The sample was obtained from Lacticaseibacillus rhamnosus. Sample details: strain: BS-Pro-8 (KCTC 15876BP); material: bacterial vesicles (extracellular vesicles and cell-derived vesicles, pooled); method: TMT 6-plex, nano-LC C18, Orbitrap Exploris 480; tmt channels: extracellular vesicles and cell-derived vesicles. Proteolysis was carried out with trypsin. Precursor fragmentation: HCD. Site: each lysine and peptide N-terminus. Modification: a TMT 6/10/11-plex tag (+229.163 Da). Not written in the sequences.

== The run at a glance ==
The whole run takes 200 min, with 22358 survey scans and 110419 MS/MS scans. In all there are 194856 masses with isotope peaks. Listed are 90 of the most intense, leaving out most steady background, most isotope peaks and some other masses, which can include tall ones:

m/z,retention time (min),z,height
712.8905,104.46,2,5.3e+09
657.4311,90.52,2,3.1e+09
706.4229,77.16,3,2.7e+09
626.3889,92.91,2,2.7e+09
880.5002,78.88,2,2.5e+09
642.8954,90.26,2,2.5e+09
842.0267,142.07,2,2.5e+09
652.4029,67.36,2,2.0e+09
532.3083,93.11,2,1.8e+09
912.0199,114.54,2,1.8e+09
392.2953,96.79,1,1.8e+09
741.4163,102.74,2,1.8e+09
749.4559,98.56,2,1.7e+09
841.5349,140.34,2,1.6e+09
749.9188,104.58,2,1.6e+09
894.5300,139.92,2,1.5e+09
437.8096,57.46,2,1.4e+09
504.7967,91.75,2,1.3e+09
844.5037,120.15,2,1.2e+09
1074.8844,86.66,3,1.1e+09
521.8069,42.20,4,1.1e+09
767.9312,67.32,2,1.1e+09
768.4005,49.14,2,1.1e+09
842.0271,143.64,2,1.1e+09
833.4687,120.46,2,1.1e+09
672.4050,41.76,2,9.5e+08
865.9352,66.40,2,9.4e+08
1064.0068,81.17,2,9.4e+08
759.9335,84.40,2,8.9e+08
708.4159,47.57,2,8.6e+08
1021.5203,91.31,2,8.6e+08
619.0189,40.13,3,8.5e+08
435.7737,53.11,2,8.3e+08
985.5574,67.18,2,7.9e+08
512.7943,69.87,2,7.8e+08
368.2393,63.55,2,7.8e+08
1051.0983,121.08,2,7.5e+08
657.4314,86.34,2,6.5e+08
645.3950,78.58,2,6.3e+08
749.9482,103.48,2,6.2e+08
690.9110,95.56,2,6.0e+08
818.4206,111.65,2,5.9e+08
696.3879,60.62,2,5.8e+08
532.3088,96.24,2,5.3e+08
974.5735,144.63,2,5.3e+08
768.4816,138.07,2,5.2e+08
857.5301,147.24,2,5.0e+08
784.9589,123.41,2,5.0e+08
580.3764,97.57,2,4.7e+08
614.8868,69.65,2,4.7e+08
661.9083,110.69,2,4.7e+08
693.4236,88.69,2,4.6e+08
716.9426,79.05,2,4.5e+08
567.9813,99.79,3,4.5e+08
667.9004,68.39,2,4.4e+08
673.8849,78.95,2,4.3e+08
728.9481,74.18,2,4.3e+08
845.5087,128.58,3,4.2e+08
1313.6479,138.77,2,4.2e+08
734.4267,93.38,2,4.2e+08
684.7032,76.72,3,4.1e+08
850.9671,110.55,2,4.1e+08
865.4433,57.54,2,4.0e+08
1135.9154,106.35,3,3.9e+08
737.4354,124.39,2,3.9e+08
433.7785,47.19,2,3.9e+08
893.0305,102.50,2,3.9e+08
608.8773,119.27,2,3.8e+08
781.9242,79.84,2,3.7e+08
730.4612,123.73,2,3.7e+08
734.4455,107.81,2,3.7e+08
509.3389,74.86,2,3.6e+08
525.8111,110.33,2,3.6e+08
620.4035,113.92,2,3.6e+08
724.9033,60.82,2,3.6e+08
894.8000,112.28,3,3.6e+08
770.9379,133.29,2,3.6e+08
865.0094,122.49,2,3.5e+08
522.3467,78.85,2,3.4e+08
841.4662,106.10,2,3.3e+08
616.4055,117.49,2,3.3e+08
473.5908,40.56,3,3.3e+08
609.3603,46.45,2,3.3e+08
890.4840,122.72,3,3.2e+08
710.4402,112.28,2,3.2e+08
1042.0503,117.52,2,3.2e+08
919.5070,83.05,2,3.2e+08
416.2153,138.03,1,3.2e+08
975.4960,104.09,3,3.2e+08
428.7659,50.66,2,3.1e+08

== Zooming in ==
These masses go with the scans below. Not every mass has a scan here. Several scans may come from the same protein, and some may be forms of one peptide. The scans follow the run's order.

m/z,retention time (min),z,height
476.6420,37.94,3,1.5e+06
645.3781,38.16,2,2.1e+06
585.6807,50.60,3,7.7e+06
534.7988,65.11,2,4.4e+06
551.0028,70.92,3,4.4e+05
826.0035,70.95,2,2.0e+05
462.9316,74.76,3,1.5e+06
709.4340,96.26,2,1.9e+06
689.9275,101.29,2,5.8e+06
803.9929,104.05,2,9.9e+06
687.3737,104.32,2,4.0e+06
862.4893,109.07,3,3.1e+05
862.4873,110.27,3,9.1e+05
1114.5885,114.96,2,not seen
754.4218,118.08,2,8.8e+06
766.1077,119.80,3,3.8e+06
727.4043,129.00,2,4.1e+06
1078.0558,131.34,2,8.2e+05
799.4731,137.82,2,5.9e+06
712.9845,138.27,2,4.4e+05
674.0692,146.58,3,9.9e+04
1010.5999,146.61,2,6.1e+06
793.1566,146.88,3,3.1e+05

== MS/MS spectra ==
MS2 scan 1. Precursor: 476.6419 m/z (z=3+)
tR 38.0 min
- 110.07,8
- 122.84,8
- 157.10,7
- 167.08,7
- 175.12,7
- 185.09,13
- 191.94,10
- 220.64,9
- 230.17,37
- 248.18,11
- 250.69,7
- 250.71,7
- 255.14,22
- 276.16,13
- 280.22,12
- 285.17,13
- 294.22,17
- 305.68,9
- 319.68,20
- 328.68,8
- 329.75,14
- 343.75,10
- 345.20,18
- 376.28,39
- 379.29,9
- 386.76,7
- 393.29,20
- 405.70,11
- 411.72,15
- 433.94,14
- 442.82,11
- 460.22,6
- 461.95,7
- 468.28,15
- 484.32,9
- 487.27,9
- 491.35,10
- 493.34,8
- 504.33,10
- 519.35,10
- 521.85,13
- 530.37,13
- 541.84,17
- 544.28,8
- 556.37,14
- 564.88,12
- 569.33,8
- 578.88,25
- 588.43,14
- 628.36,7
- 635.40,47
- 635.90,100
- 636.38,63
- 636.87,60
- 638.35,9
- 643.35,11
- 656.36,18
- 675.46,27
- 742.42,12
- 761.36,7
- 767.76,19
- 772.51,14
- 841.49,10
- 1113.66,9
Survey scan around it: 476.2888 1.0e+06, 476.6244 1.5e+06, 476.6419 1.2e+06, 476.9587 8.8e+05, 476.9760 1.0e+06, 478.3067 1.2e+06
Peak annotations: y1 175.12; cleaved tag 230.17; y2-NH3 255.14; b1²⁺ 294.22; b2²⁺ 343.75; b3²⁺ 393.29; b4²⁺ 442.82; b5²⁺ 493.34; b6²⁺ 521.85; y5 544.28; b7²⁺ 578.88; y6 643.35; y7 742.42; y8 841.49
Best hit: KVVVTGNPR [firm, 99%]

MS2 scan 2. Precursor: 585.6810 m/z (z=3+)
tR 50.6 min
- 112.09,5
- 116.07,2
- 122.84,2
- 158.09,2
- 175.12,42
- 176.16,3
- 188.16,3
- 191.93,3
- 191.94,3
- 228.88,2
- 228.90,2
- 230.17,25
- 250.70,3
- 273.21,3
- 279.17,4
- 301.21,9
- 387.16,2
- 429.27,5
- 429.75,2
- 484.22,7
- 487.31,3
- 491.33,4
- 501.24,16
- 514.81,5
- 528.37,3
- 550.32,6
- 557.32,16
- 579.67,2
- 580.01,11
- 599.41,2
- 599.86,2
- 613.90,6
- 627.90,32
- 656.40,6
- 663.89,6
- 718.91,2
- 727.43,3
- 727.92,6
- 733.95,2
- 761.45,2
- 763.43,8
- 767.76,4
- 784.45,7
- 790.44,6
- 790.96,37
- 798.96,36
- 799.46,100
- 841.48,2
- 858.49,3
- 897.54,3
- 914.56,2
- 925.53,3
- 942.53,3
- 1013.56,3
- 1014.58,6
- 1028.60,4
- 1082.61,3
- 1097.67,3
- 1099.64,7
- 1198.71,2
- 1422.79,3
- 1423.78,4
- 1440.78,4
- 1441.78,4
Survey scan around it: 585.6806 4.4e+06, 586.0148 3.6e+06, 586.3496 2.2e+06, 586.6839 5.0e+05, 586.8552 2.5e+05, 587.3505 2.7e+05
Peak annotations: imm(R-NH3) 112.09; y1-NH3 158.09; y1 175.12; cleaved tag 230.17; a1 273.21; b1 301.21; y3-NH3 387.16; b2 429.27; y5²⁺ 429.75; y4-NH3 484.22; y4 501.24; y7²⁺ 514.81; int. GLK 528.37; y8²⁺ 550.32; b3 557.32; precursor-H2O³⁺ 579.67; precursor-NH3³⁺ 580.01; int. AGLK 599.41; y9²⁺ 599.86; b8²⁺ 627.90; b4 656.40; y10²⁺ 663.89; y11-H2O²⁺ 718.91; b5 727.43; y11²⁺ 727.92; b6 784.45; b11²⁺ 790.96; y5 858.49; b7 897.54; y7 1028.60; y8-NH3 1082.61; y8 1099.64; y9 1198.71
Best hit: AQQVAGLKPNDR [firm, 99%]

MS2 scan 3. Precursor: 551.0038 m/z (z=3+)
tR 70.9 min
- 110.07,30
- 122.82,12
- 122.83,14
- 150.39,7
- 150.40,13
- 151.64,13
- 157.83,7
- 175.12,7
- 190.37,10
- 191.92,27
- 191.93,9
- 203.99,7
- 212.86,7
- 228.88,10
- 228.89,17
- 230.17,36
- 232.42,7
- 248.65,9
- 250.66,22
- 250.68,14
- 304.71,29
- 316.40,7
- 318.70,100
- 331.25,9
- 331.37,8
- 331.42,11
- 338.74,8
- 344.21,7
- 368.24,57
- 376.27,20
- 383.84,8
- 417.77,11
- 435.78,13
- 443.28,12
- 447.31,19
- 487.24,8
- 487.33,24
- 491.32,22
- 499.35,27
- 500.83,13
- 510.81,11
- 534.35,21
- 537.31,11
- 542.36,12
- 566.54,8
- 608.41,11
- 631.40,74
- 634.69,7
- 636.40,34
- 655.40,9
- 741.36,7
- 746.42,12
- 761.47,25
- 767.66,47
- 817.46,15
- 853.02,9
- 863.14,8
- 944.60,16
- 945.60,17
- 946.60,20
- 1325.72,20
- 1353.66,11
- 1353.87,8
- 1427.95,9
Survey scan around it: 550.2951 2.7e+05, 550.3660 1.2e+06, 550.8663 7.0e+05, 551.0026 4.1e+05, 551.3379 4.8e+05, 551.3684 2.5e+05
Peak annotations: imm(H) 110.07; cleaved tag 230.17; b4²⁺ 318.70; b5²⁺ 368.24; y1 376.27; b6²⁺ 417.77; y2 447.31; b3 499.35; b8²⁺ 510.81; y3 534.35; a4 608.41; y4 631.40; b4 636.40; y5 746.42; y6 817.46
Best hit: VIGHVVADPSAK [firm, 99%]

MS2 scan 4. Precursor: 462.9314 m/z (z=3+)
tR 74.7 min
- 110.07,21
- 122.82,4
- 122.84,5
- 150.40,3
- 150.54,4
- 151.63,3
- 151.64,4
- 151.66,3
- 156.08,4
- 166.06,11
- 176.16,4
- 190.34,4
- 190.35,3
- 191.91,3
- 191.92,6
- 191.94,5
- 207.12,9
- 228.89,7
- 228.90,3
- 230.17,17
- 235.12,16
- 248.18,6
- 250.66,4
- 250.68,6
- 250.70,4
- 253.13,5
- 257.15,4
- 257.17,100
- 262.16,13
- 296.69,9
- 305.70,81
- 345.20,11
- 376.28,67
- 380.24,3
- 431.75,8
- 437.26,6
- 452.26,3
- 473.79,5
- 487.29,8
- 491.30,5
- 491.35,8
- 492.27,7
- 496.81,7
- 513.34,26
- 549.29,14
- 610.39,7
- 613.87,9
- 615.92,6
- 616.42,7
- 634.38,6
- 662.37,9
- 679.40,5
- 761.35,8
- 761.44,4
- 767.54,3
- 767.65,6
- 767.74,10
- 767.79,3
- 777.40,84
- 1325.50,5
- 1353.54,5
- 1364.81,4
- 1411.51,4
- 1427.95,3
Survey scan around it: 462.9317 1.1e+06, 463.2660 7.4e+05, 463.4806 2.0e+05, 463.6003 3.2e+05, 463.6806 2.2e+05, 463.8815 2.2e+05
Peak annotations: imm(H) 110.07; int. PH-CO 207.12; cleaved tag 230.17; int. PH 235.12; y2²⁺ 257.17; y3²⁺ 305.70; b1 345.20; y1 376.28; b2 492.27; y2 513.34; b3 549.29; y3 610.39; a4 634.38; b4 662.37; b5 777.40
Best hit: DFGLDPHK [good, 95%]

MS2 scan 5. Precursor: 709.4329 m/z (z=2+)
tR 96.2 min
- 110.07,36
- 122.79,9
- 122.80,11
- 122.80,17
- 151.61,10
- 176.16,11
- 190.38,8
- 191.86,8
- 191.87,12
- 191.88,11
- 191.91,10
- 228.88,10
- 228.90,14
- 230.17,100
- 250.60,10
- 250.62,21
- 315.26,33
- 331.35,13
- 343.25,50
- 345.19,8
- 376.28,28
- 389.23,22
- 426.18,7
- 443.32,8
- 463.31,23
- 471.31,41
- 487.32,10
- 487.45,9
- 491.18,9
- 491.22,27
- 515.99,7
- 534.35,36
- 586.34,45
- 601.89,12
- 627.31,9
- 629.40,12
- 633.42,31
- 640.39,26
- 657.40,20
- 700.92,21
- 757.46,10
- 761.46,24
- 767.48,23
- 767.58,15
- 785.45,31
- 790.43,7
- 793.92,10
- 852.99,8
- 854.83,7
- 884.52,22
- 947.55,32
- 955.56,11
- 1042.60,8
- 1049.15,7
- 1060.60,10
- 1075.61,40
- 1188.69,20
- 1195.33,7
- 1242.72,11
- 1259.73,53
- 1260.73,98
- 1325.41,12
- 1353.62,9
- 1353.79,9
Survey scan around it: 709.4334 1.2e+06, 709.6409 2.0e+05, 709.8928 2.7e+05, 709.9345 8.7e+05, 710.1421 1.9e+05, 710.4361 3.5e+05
Peak annotations: cleaved tag 230.17; a1 315.26; b1 343.25; y1 376.28; a2 443.32; y2 463.31; b2 471.31; y3 534.35; a3 629.40; y4 633.42; b3 657.40; precursor-NH3²⁺ 700.92; a4 757.46; b4 785.45; b5 884.52; y6 947.55; b6 955.56; b7 1042.60; y7 1075.61
Best hit: IQWQVASK [firm, 99%]

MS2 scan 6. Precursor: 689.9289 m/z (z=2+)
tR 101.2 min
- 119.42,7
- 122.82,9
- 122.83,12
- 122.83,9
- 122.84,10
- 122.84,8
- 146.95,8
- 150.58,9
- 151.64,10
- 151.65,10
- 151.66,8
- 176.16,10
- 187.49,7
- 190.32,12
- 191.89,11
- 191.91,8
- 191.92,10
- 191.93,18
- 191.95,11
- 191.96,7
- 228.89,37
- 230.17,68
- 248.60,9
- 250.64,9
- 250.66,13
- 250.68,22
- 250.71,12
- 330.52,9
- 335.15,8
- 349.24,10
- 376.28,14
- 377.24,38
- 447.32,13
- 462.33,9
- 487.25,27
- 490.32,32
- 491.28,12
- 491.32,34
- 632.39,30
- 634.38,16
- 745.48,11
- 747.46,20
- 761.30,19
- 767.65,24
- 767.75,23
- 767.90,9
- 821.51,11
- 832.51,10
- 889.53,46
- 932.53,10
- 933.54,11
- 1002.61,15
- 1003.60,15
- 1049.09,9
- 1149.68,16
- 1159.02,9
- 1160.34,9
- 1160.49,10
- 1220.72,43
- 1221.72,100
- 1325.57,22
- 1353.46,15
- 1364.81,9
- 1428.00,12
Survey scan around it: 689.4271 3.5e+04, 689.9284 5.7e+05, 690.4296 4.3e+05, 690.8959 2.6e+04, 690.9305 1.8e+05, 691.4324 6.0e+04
Peak annotations: cleaved tag 230.17; a1 349.24; y1 376.28; b1 377.24; y2 447.32; a2 462.33; b2 490.32; y4 632.39; b4 634.38; y5 745.48; b5 747.46; y6 832.51; y7 889.53; b7 932.53; b7 13C 933.54; y8 1002.61
Best hit: FIGSLGQAK [firm, 99%]

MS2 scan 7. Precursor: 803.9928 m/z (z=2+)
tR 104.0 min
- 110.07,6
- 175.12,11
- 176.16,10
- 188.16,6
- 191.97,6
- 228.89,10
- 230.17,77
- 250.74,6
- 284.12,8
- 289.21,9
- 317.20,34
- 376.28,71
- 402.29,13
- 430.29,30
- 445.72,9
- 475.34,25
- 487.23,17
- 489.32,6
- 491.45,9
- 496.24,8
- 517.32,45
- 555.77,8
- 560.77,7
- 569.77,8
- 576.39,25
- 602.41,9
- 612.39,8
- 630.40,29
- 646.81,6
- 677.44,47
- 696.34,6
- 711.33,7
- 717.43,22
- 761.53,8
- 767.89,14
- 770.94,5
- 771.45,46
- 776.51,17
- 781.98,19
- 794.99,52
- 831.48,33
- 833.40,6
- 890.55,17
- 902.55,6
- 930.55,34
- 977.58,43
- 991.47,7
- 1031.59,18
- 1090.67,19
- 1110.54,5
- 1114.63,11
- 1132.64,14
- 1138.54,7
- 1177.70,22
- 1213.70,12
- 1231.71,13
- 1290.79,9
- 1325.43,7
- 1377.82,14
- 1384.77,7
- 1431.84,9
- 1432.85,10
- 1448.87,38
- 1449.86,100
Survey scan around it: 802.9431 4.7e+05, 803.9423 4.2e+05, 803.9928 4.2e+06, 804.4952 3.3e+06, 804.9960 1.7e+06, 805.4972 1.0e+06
Peak annotations: cleaved tag 230.17; a1 289.21; b1 317.20; y1 376.28; a2 402.29; b2 430.29; y2 475.34; a3 489.32; b3 517.32; y3 576.39; a4 602.41; b4-H2O 612.39; b4 630.40; y4 677.44; b5 717.43; y5 776.51; precursor-H2O²⁺ 794.99; b6 831.48; y6 890.55; a7 902.55; b7 930.55; y7 977.58; b8 1031.59; y8 1090.67; b9-H2O 1114.63; b9 1132.64; y9 1177.70; b10-H2O 1213.70; b10 1231.71; y10 1290.79
Best hit: SLSLSNVTTVK [firm, 99%]

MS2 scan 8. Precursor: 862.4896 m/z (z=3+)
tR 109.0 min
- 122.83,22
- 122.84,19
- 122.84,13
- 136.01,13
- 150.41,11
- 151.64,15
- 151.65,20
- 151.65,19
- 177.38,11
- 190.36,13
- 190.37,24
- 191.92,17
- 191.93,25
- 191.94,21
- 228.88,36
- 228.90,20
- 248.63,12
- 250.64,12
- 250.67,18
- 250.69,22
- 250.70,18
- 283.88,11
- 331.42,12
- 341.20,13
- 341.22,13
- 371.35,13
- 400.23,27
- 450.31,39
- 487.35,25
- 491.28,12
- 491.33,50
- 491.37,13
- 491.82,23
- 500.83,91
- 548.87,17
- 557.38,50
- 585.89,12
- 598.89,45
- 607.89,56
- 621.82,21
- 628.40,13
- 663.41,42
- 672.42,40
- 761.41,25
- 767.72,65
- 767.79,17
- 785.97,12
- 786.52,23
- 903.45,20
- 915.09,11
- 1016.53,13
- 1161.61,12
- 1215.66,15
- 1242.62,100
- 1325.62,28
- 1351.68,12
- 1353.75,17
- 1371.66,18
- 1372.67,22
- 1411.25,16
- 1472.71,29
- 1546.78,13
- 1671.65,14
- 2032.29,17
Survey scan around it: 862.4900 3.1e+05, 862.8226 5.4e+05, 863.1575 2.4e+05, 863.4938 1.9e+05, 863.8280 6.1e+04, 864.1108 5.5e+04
Peak annotations: y3 400.23; b5²⁺ 450.31; b6-H2O²⁺ 491.82; b6²⁺ 500.83; b7²⁺ 557.38; b8-H2O²⁺ 598.89; b8²⁺ 607.89; y10²⁺ 621.82; b9-H2O²⁺ 663.41; b9²⁺ 672.42; b4 786.52; y7 903.45; y8 1016.53; y10 1242.62; y11 1371.66; y11 13C 1372.67; y12 1472.71
Best hit: KGAALTITEPELNQNFPQR [firm, 99%]

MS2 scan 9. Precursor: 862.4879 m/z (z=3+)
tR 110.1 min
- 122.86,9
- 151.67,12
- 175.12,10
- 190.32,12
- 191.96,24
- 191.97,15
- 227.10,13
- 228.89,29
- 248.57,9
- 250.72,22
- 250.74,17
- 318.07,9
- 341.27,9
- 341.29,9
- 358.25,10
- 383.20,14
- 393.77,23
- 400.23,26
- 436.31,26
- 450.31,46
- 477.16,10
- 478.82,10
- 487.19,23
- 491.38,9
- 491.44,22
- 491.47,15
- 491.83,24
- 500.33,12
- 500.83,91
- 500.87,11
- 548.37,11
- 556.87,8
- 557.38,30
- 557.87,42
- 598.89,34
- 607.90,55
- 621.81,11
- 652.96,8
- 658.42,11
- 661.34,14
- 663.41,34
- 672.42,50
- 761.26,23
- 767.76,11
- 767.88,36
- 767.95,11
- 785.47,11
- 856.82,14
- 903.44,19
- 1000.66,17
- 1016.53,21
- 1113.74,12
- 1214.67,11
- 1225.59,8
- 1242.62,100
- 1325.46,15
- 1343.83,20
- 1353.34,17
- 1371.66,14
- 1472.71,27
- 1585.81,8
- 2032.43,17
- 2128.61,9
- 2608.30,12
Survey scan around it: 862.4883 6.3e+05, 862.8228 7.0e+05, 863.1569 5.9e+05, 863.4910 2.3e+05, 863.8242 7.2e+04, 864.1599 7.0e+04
The same precursor as scan 8. Shared peaks include scan 8's b9²⁺, y3, y7, y8, y10, y10²⁺, y11 and y12.
Peak annotations: y1 175.12; int. EP 227.10; b3²⁺ 358.25; y3-NH3 383.20; b4²⁺ 393.77; y3 400.23; b5²⁺ 450.31; b6-H2O²⁺ 491.83; b6²⁺ 500.83; b7-H2O²⁺ 548.37; b7²⁺ 557.38; b7²⁺ 13C 557.87; b8-H2O²⁺ 598.89; b8²⁺ 607.90; y10²⁺ 621.81; y5 661.34; b9-H2O²⁺ 663.41; b9²⁺ 672.42; b11²⁺ 785.47; precursor-NH3³⁺ 856.82; y7 903.44; b6 1000.66; y8 1016.53; b7 1113.74; y10-NH3 1225.59; y10 1242.62; b9 1343.83; y11 1371.66; y12 1472.71; y13 1585.81
Best hit: KGAALTITEPELNQNFPQR [firm, 99%]

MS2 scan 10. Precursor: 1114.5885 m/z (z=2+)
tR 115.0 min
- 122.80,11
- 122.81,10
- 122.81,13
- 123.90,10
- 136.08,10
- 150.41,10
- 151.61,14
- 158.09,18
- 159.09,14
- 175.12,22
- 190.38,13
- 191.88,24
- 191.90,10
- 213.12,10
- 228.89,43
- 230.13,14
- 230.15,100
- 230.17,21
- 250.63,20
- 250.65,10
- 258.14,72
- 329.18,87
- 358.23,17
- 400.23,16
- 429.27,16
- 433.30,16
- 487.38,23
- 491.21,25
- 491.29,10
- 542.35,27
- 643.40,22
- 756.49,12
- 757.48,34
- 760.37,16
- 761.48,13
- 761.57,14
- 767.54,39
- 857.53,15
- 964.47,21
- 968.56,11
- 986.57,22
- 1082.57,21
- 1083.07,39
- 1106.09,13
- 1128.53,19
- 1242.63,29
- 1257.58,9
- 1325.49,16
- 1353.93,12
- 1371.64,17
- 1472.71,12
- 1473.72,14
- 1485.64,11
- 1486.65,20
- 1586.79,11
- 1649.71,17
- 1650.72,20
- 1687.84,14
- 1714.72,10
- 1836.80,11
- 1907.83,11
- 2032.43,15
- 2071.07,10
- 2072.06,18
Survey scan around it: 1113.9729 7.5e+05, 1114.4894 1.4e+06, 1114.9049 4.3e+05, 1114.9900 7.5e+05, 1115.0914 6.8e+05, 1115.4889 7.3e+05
Relative to scan 9, the neutral mass is about 357.28 Da lighter. Recurring here: that scan's y1, y3, y10 and y12. Shifted by that mass: scan 9's b9 to 986.57 (b8 here).
Peak annotations: y1-NH3 158.09; y1 175.12; cleaved tag 230.17; b2 358.23; y3 400.23; b3 429.27; b4 542.35; b5 643.40; b6 756.49; b7 857.53; b8-H2O 968.56; b8 986.57; precursor-NH3²⁺ 1106.09; y10 1242.63; y12 1472.71; y12 13C 1473.72
Best hit: GAALTITEPELNQNFPQR [good, 90%]

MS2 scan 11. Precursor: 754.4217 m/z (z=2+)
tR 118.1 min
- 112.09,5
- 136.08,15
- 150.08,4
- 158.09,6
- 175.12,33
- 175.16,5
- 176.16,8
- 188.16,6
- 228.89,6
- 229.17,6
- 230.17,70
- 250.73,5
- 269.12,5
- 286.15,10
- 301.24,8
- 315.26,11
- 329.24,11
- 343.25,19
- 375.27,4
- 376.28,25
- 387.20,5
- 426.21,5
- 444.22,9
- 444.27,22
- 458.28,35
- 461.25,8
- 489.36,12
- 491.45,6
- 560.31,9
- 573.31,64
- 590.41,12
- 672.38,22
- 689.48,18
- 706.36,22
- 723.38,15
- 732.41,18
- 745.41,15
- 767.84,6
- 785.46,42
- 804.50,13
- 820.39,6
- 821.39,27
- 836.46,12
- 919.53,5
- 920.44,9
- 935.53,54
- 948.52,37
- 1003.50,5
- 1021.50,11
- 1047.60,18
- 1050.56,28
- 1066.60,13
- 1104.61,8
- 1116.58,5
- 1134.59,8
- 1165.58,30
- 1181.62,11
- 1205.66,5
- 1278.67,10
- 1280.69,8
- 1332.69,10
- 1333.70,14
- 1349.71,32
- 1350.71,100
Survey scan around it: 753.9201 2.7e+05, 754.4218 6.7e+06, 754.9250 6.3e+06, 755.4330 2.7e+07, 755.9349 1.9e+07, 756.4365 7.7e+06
Peak annotations: imm(R-NH3) 112.09; imm(Y) 136.08; y1-NH3 158.09; y1 175.12; cleaved tag 230.17; y2-NH3 286.15; a1 315.26; b1 343.25; y3-NH3 387.20; y4-NH3 444.22; b2 458.28; y4 461.25; y5 560.31; b3 573.31; b4 672.38; y6 723.38; precursor-H2O²⁺ 745.41; b5 785.46; y7 836.46; y8 935.53; b6 948.52; b7 1047.60; y9 1050.56; b8 1104.61; y10 1165.58; b9 1205.66
Best hit: LDDVLYVGTQR [firm, 99%]

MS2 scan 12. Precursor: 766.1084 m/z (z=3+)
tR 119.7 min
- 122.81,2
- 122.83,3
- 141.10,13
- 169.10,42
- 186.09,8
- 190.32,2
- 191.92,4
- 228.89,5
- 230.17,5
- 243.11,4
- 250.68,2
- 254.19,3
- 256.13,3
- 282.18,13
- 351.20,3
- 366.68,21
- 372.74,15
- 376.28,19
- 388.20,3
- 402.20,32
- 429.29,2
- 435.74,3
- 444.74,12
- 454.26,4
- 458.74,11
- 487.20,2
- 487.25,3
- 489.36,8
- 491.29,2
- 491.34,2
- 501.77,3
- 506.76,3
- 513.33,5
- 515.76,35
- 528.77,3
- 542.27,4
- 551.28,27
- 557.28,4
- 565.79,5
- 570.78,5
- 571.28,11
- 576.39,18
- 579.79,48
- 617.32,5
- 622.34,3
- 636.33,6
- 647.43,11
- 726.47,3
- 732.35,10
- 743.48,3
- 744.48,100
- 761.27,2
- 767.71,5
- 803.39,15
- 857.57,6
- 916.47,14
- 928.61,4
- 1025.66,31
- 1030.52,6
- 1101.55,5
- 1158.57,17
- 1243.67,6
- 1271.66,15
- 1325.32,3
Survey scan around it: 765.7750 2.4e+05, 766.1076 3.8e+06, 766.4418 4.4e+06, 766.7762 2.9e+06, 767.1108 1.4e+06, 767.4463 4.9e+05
Peak annotations: int. PA-CO 141.10; int. PA 169.10; int. NA 186.09; cleaved tag 230.17; int. NAG 243.11; int. PAS 256.13; int. LPA 282.18; b4²⁺ 366.68; y5²⁺ 372.74; y1 376.28; b5²⁺ 402.20; y6²⁺ 429.29; b2 454.26; b6²⁺ 458.74; y2 489.36; b7-H2O²⁺ 506.76; y8²⁺ 513.33; b7²⁺ 515.76; b8-H2O²⁺ 542.27; b8²⁺ 551.28; b9-H2O²⁺ 570.78; b9-NH3²⁺ 571.28; y3 576.39; b9²⁺ 579.79; b3 617.32; b10²⁺ 636.33; y4 647.43; y5-H2O 726.47; b4 732.35; y5 744.48; b5 803.39; y6 857.57; b6 916.47; y7 928.61; y8 1025.66; b7 1030.52; b8 1101.55; b9 1158.57; a10 1243.67; b10 1271.66
Best hit: SHYDAINAGLPALPASIK [firm, 99%]

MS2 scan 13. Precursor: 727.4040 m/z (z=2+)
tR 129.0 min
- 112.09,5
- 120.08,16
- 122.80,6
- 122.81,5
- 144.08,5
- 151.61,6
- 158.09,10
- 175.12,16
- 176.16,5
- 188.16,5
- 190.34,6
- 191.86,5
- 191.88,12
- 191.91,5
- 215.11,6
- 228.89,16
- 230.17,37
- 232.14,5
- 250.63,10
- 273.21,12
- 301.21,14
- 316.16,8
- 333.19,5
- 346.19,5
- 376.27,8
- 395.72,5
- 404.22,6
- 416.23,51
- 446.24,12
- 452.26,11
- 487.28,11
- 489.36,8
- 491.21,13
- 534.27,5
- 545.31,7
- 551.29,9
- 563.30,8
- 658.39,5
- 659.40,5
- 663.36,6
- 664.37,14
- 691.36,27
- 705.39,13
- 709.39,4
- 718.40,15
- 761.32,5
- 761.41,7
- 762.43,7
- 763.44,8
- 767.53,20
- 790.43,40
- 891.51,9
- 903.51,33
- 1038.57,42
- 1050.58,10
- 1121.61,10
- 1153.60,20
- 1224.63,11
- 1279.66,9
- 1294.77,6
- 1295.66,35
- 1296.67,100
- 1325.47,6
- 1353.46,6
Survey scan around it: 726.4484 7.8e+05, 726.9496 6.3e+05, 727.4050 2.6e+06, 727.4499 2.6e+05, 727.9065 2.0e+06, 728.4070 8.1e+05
Peak annotations: imm(R-NH3) 112.09; imm(F) 120.08; y1-NH3 158.09; y1 175.12; y2-NH3 215.11; cleaved tag 230.17; y2 232.14; a1 273.21; b1 301.21; y3-NH3 316.16; y3 333.19; y4 404.22; b2 416.23; y5-NH3 534.27; y5 551.29; b3 563.30; a4 663.36; y6 664.37; b4 691.36; precursor-H2O²⁺ 718.40; a5 762.43; y7 763.44; b5 790.43; y8 891.51; b6 903.51; y9 1038.57; b7 1050.58; b8 1121.61; y10 1153.60
Best hit: ADFQVLFATGR [firm, 99%]

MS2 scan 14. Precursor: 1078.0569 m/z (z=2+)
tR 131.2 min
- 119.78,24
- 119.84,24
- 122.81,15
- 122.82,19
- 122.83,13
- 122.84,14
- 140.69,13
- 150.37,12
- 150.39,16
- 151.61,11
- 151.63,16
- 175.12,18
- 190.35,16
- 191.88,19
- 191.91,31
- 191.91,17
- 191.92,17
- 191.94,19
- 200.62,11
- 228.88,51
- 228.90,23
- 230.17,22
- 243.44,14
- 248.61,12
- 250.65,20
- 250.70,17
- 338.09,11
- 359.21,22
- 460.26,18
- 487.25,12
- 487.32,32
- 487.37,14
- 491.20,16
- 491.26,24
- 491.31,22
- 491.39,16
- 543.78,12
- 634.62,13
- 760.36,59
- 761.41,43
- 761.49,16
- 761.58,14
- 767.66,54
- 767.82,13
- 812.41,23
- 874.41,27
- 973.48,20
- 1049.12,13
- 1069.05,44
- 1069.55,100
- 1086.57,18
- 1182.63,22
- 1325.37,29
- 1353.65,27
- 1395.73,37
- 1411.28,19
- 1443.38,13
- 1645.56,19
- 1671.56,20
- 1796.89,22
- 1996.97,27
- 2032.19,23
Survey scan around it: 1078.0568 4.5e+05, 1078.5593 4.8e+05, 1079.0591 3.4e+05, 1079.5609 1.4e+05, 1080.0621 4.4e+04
Peak annotations: y1 175.12; cleaved tag 230.17; b1 359.21; b2 460.26; b5 760.36; y8 812.41; b6 874.41; b7 973.48; precursor-H2O²⁺ 1069.05; y11 1069.55; b8 1086.57; y12 1182.63; y14 1395.73; y18 1796.89
Best hit: ETANDNVLASVGGFAAAYR [good, 90%]

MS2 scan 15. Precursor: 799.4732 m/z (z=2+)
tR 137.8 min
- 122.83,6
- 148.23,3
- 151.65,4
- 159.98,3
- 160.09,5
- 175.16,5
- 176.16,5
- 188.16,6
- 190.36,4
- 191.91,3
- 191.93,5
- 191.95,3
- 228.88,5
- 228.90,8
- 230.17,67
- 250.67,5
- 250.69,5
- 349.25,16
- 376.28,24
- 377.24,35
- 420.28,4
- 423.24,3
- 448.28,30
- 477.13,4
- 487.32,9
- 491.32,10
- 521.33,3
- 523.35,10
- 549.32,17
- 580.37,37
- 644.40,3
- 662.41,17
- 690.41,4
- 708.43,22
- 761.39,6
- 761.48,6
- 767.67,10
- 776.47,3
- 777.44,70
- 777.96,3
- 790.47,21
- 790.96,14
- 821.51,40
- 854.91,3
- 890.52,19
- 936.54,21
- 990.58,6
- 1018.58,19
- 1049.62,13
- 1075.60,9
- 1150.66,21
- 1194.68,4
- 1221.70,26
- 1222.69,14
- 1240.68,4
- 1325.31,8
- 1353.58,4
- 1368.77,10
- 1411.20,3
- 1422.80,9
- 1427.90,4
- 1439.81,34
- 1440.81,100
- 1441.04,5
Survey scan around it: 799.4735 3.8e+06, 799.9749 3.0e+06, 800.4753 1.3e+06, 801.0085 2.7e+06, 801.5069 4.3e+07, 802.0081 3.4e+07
Peak annotations: cleaved tag 230.17; a1 349.25; y1 376.28; b1 377.24; a2 420.28; b2 448.28; a3 521.33; y2 523.35; b3 549.32; y3 580.37; b4-H2O 644.40; b4 662.41; y4 708.43; b5 777.44; precursor-H2O²⁺ 790.47; precursor-NH3²⁺ 790.96; y5 821.51; b6 890.52; y6 936.54; a7 990.58; b7 1018.58; y7 1049.62; b8 1075.60; y8 1150.66; y9 1221.70
Best hit: FATLDLQGFK [firm, 99%]

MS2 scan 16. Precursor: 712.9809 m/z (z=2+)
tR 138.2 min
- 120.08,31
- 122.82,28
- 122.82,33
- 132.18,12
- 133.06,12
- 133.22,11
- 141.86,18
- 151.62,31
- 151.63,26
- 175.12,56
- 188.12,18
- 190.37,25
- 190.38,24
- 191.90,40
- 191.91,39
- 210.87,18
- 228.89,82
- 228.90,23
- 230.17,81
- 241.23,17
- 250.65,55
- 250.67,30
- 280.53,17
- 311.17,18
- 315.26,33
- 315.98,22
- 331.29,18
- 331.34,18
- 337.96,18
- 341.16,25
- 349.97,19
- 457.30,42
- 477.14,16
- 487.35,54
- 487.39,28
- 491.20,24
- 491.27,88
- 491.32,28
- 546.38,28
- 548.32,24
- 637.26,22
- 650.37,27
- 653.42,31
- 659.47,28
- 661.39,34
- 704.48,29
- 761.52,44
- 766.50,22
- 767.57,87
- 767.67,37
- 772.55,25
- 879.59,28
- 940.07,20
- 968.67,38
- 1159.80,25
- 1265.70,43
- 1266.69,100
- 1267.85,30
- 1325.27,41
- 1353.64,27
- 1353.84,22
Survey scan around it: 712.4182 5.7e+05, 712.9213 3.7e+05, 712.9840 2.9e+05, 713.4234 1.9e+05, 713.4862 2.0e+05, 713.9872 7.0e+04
Peak annotations: cleaved tag 230.17; a1 315.26; b2 457.30; y3 546.38; b4 653.42; y4 659.47; precursor-NH3²⁺ 704.48; b5 766.50; y5 772.55; b6 879.59; y7 968.67
Best hit: INPVIILGK [tentative, 45%] / other [tentative, 55%]

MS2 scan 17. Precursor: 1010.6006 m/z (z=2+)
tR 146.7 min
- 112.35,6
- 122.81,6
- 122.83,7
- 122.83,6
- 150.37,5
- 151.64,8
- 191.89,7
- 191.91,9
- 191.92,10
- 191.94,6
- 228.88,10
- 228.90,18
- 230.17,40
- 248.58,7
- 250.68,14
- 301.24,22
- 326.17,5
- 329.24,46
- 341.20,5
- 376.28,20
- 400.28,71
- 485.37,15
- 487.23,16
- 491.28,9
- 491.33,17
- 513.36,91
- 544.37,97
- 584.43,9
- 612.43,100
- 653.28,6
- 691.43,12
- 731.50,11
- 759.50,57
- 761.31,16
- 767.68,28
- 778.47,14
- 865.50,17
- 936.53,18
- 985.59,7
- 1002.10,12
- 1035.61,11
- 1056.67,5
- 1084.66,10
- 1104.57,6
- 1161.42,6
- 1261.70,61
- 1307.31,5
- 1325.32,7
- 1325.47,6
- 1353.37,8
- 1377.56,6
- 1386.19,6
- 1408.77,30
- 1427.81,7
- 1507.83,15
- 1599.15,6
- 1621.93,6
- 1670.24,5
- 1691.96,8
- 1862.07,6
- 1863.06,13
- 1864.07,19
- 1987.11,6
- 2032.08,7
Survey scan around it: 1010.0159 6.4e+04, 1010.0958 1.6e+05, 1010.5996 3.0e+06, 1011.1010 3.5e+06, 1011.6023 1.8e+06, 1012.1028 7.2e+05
Peak annotations: cleaved tag 230.17; a1 301.24; int. PEV 326.17; b1 329.24; y1 376.28; b2 400.28; a3 485.37; b3 513.36; y3 544.37; a4 584.43; b4 612.43; y4 691.43; a5 731.50; b5 759.50; y5 778.47; y6 865.50; y7 936.53; b7 985.59; y8 1035.61; a8 1056.67; b8 1084.66; y10 1261.70; y11 1408.77; y12 1507.83; y14 1691.96
Best hit: VAIVFPEVASSFPAK [firm, 99%]

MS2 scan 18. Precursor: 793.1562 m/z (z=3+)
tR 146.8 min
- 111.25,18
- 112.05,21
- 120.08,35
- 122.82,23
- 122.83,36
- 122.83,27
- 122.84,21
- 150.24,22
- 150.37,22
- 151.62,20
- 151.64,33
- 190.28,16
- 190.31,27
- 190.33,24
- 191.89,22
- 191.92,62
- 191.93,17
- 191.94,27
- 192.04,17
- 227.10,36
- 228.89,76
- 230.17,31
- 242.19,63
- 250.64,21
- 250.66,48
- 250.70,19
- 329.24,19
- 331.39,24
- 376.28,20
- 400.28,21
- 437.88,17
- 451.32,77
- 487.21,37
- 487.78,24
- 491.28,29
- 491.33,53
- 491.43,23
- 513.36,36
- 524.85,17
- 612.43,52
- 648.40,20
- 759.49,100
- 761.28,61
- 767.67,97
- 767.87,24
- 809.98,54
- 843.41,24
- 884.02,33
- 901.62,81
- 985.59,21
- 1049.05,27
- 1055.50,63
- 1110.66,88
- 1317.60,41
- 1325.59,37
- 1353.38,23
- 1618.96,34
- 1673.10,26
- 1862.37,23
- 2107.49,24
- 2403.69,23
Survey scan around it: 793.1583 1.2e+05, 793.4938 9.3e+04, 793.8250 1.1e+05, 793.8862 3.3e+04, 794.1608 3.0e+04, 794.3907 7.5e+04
Relative to scan 17, the neutral mass is about 357.26 Da heavier. The peaks in common include scan 17's b1, b2, b3, b4, b5, b7 and y1. Moved by the same mass: scan 17's y3 to 901.62 (y4 here), y10 to 1618.96 (y11 here).
Peak annotations: imm(F) 120.08; cleaved tag 230.17; b1 329.24; y1 376.28; b2 400.28; y4²⁺ 451.32; b3 513.36; y5²⁺ 524.85; b4 612.43; b5 759.49; y11²⁺ 809.98; y4 901.62; b7 985.59; y11 1618.96
Best hit: VAIVFPEVASSFPAKK [firm, 99%]

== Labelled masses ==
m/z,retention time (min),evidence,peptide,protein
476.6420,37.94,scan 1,KVVVTGNPR,murG
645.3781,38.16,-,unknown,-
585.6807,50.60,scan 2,AQQVAGLKPNDR,murG
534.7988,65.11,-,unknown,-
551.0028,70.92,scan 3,VIGHVVADPSAK,purM
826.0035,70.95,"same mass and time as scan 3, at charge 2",VIGHVVADPSAK,purM
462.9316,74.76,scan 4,DFGLDPHK,murG
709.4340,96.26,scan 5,IQWQVASK,purM
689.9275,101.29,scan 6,FIGSLGQAK,murG
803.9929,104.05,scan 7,SLSLSNVTTVK,murG
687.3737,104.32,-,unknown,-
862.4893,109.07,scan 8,KGAALTITEPELNQNFPQR,murG
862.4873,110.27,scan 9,KGAALTITEPELNQNFPQR,murG
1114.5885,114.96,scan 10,GAALTITEPELNQNFPQR,murG
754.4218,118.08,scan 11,LDDVLYVGTQR,murG
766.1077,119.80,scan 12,SHYDAINAGLPALPASIK,murG
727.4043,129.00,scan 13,ADFQVLFATGR,murG
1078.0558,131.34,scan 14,ETANDNVLASVGGFAAAYR,purM
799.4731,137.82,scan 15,FATLDLQGFK,murG
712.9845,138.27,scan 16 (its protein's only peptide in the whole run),INPVIILGK (only a guess),"XRE family transcriptional regulator (A0A249DAW6), if the peptide is right (rests on one peptide)"
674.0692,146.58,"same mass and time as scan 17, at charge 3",VAIVFPEVASSFPAK,murG
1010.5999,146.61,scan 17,VAIVFPEVASSFPAK,murG
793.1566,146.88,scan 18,VAIVFPEVASSFPAKK,murG

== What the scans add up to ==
- Scans 1, 2, 4, 6, 7, 8, 9, 10, 11, 12, 13, 15, 17 and 18: 13 peptides of UDP-N-acetylglucosamine--N-acetylmuramyl-(pentapeptide) pyrophosphoryl-undecaprenol N-acetylglucosamine transferase (murG, A0A508Z389). These scans cover residues 30-40, 54-63, 65-75, 77-85, 141-176, 179-186, 215-243 and 303-321 of its 363 residues.
- Scans 3, 5 and 14: 3 peptides of Phosphoribosylformylglycinamidine cyclo-ligase (purM, A0AAP8J190). These scans cover residues 27-45 and 317-336 of its 336 residues.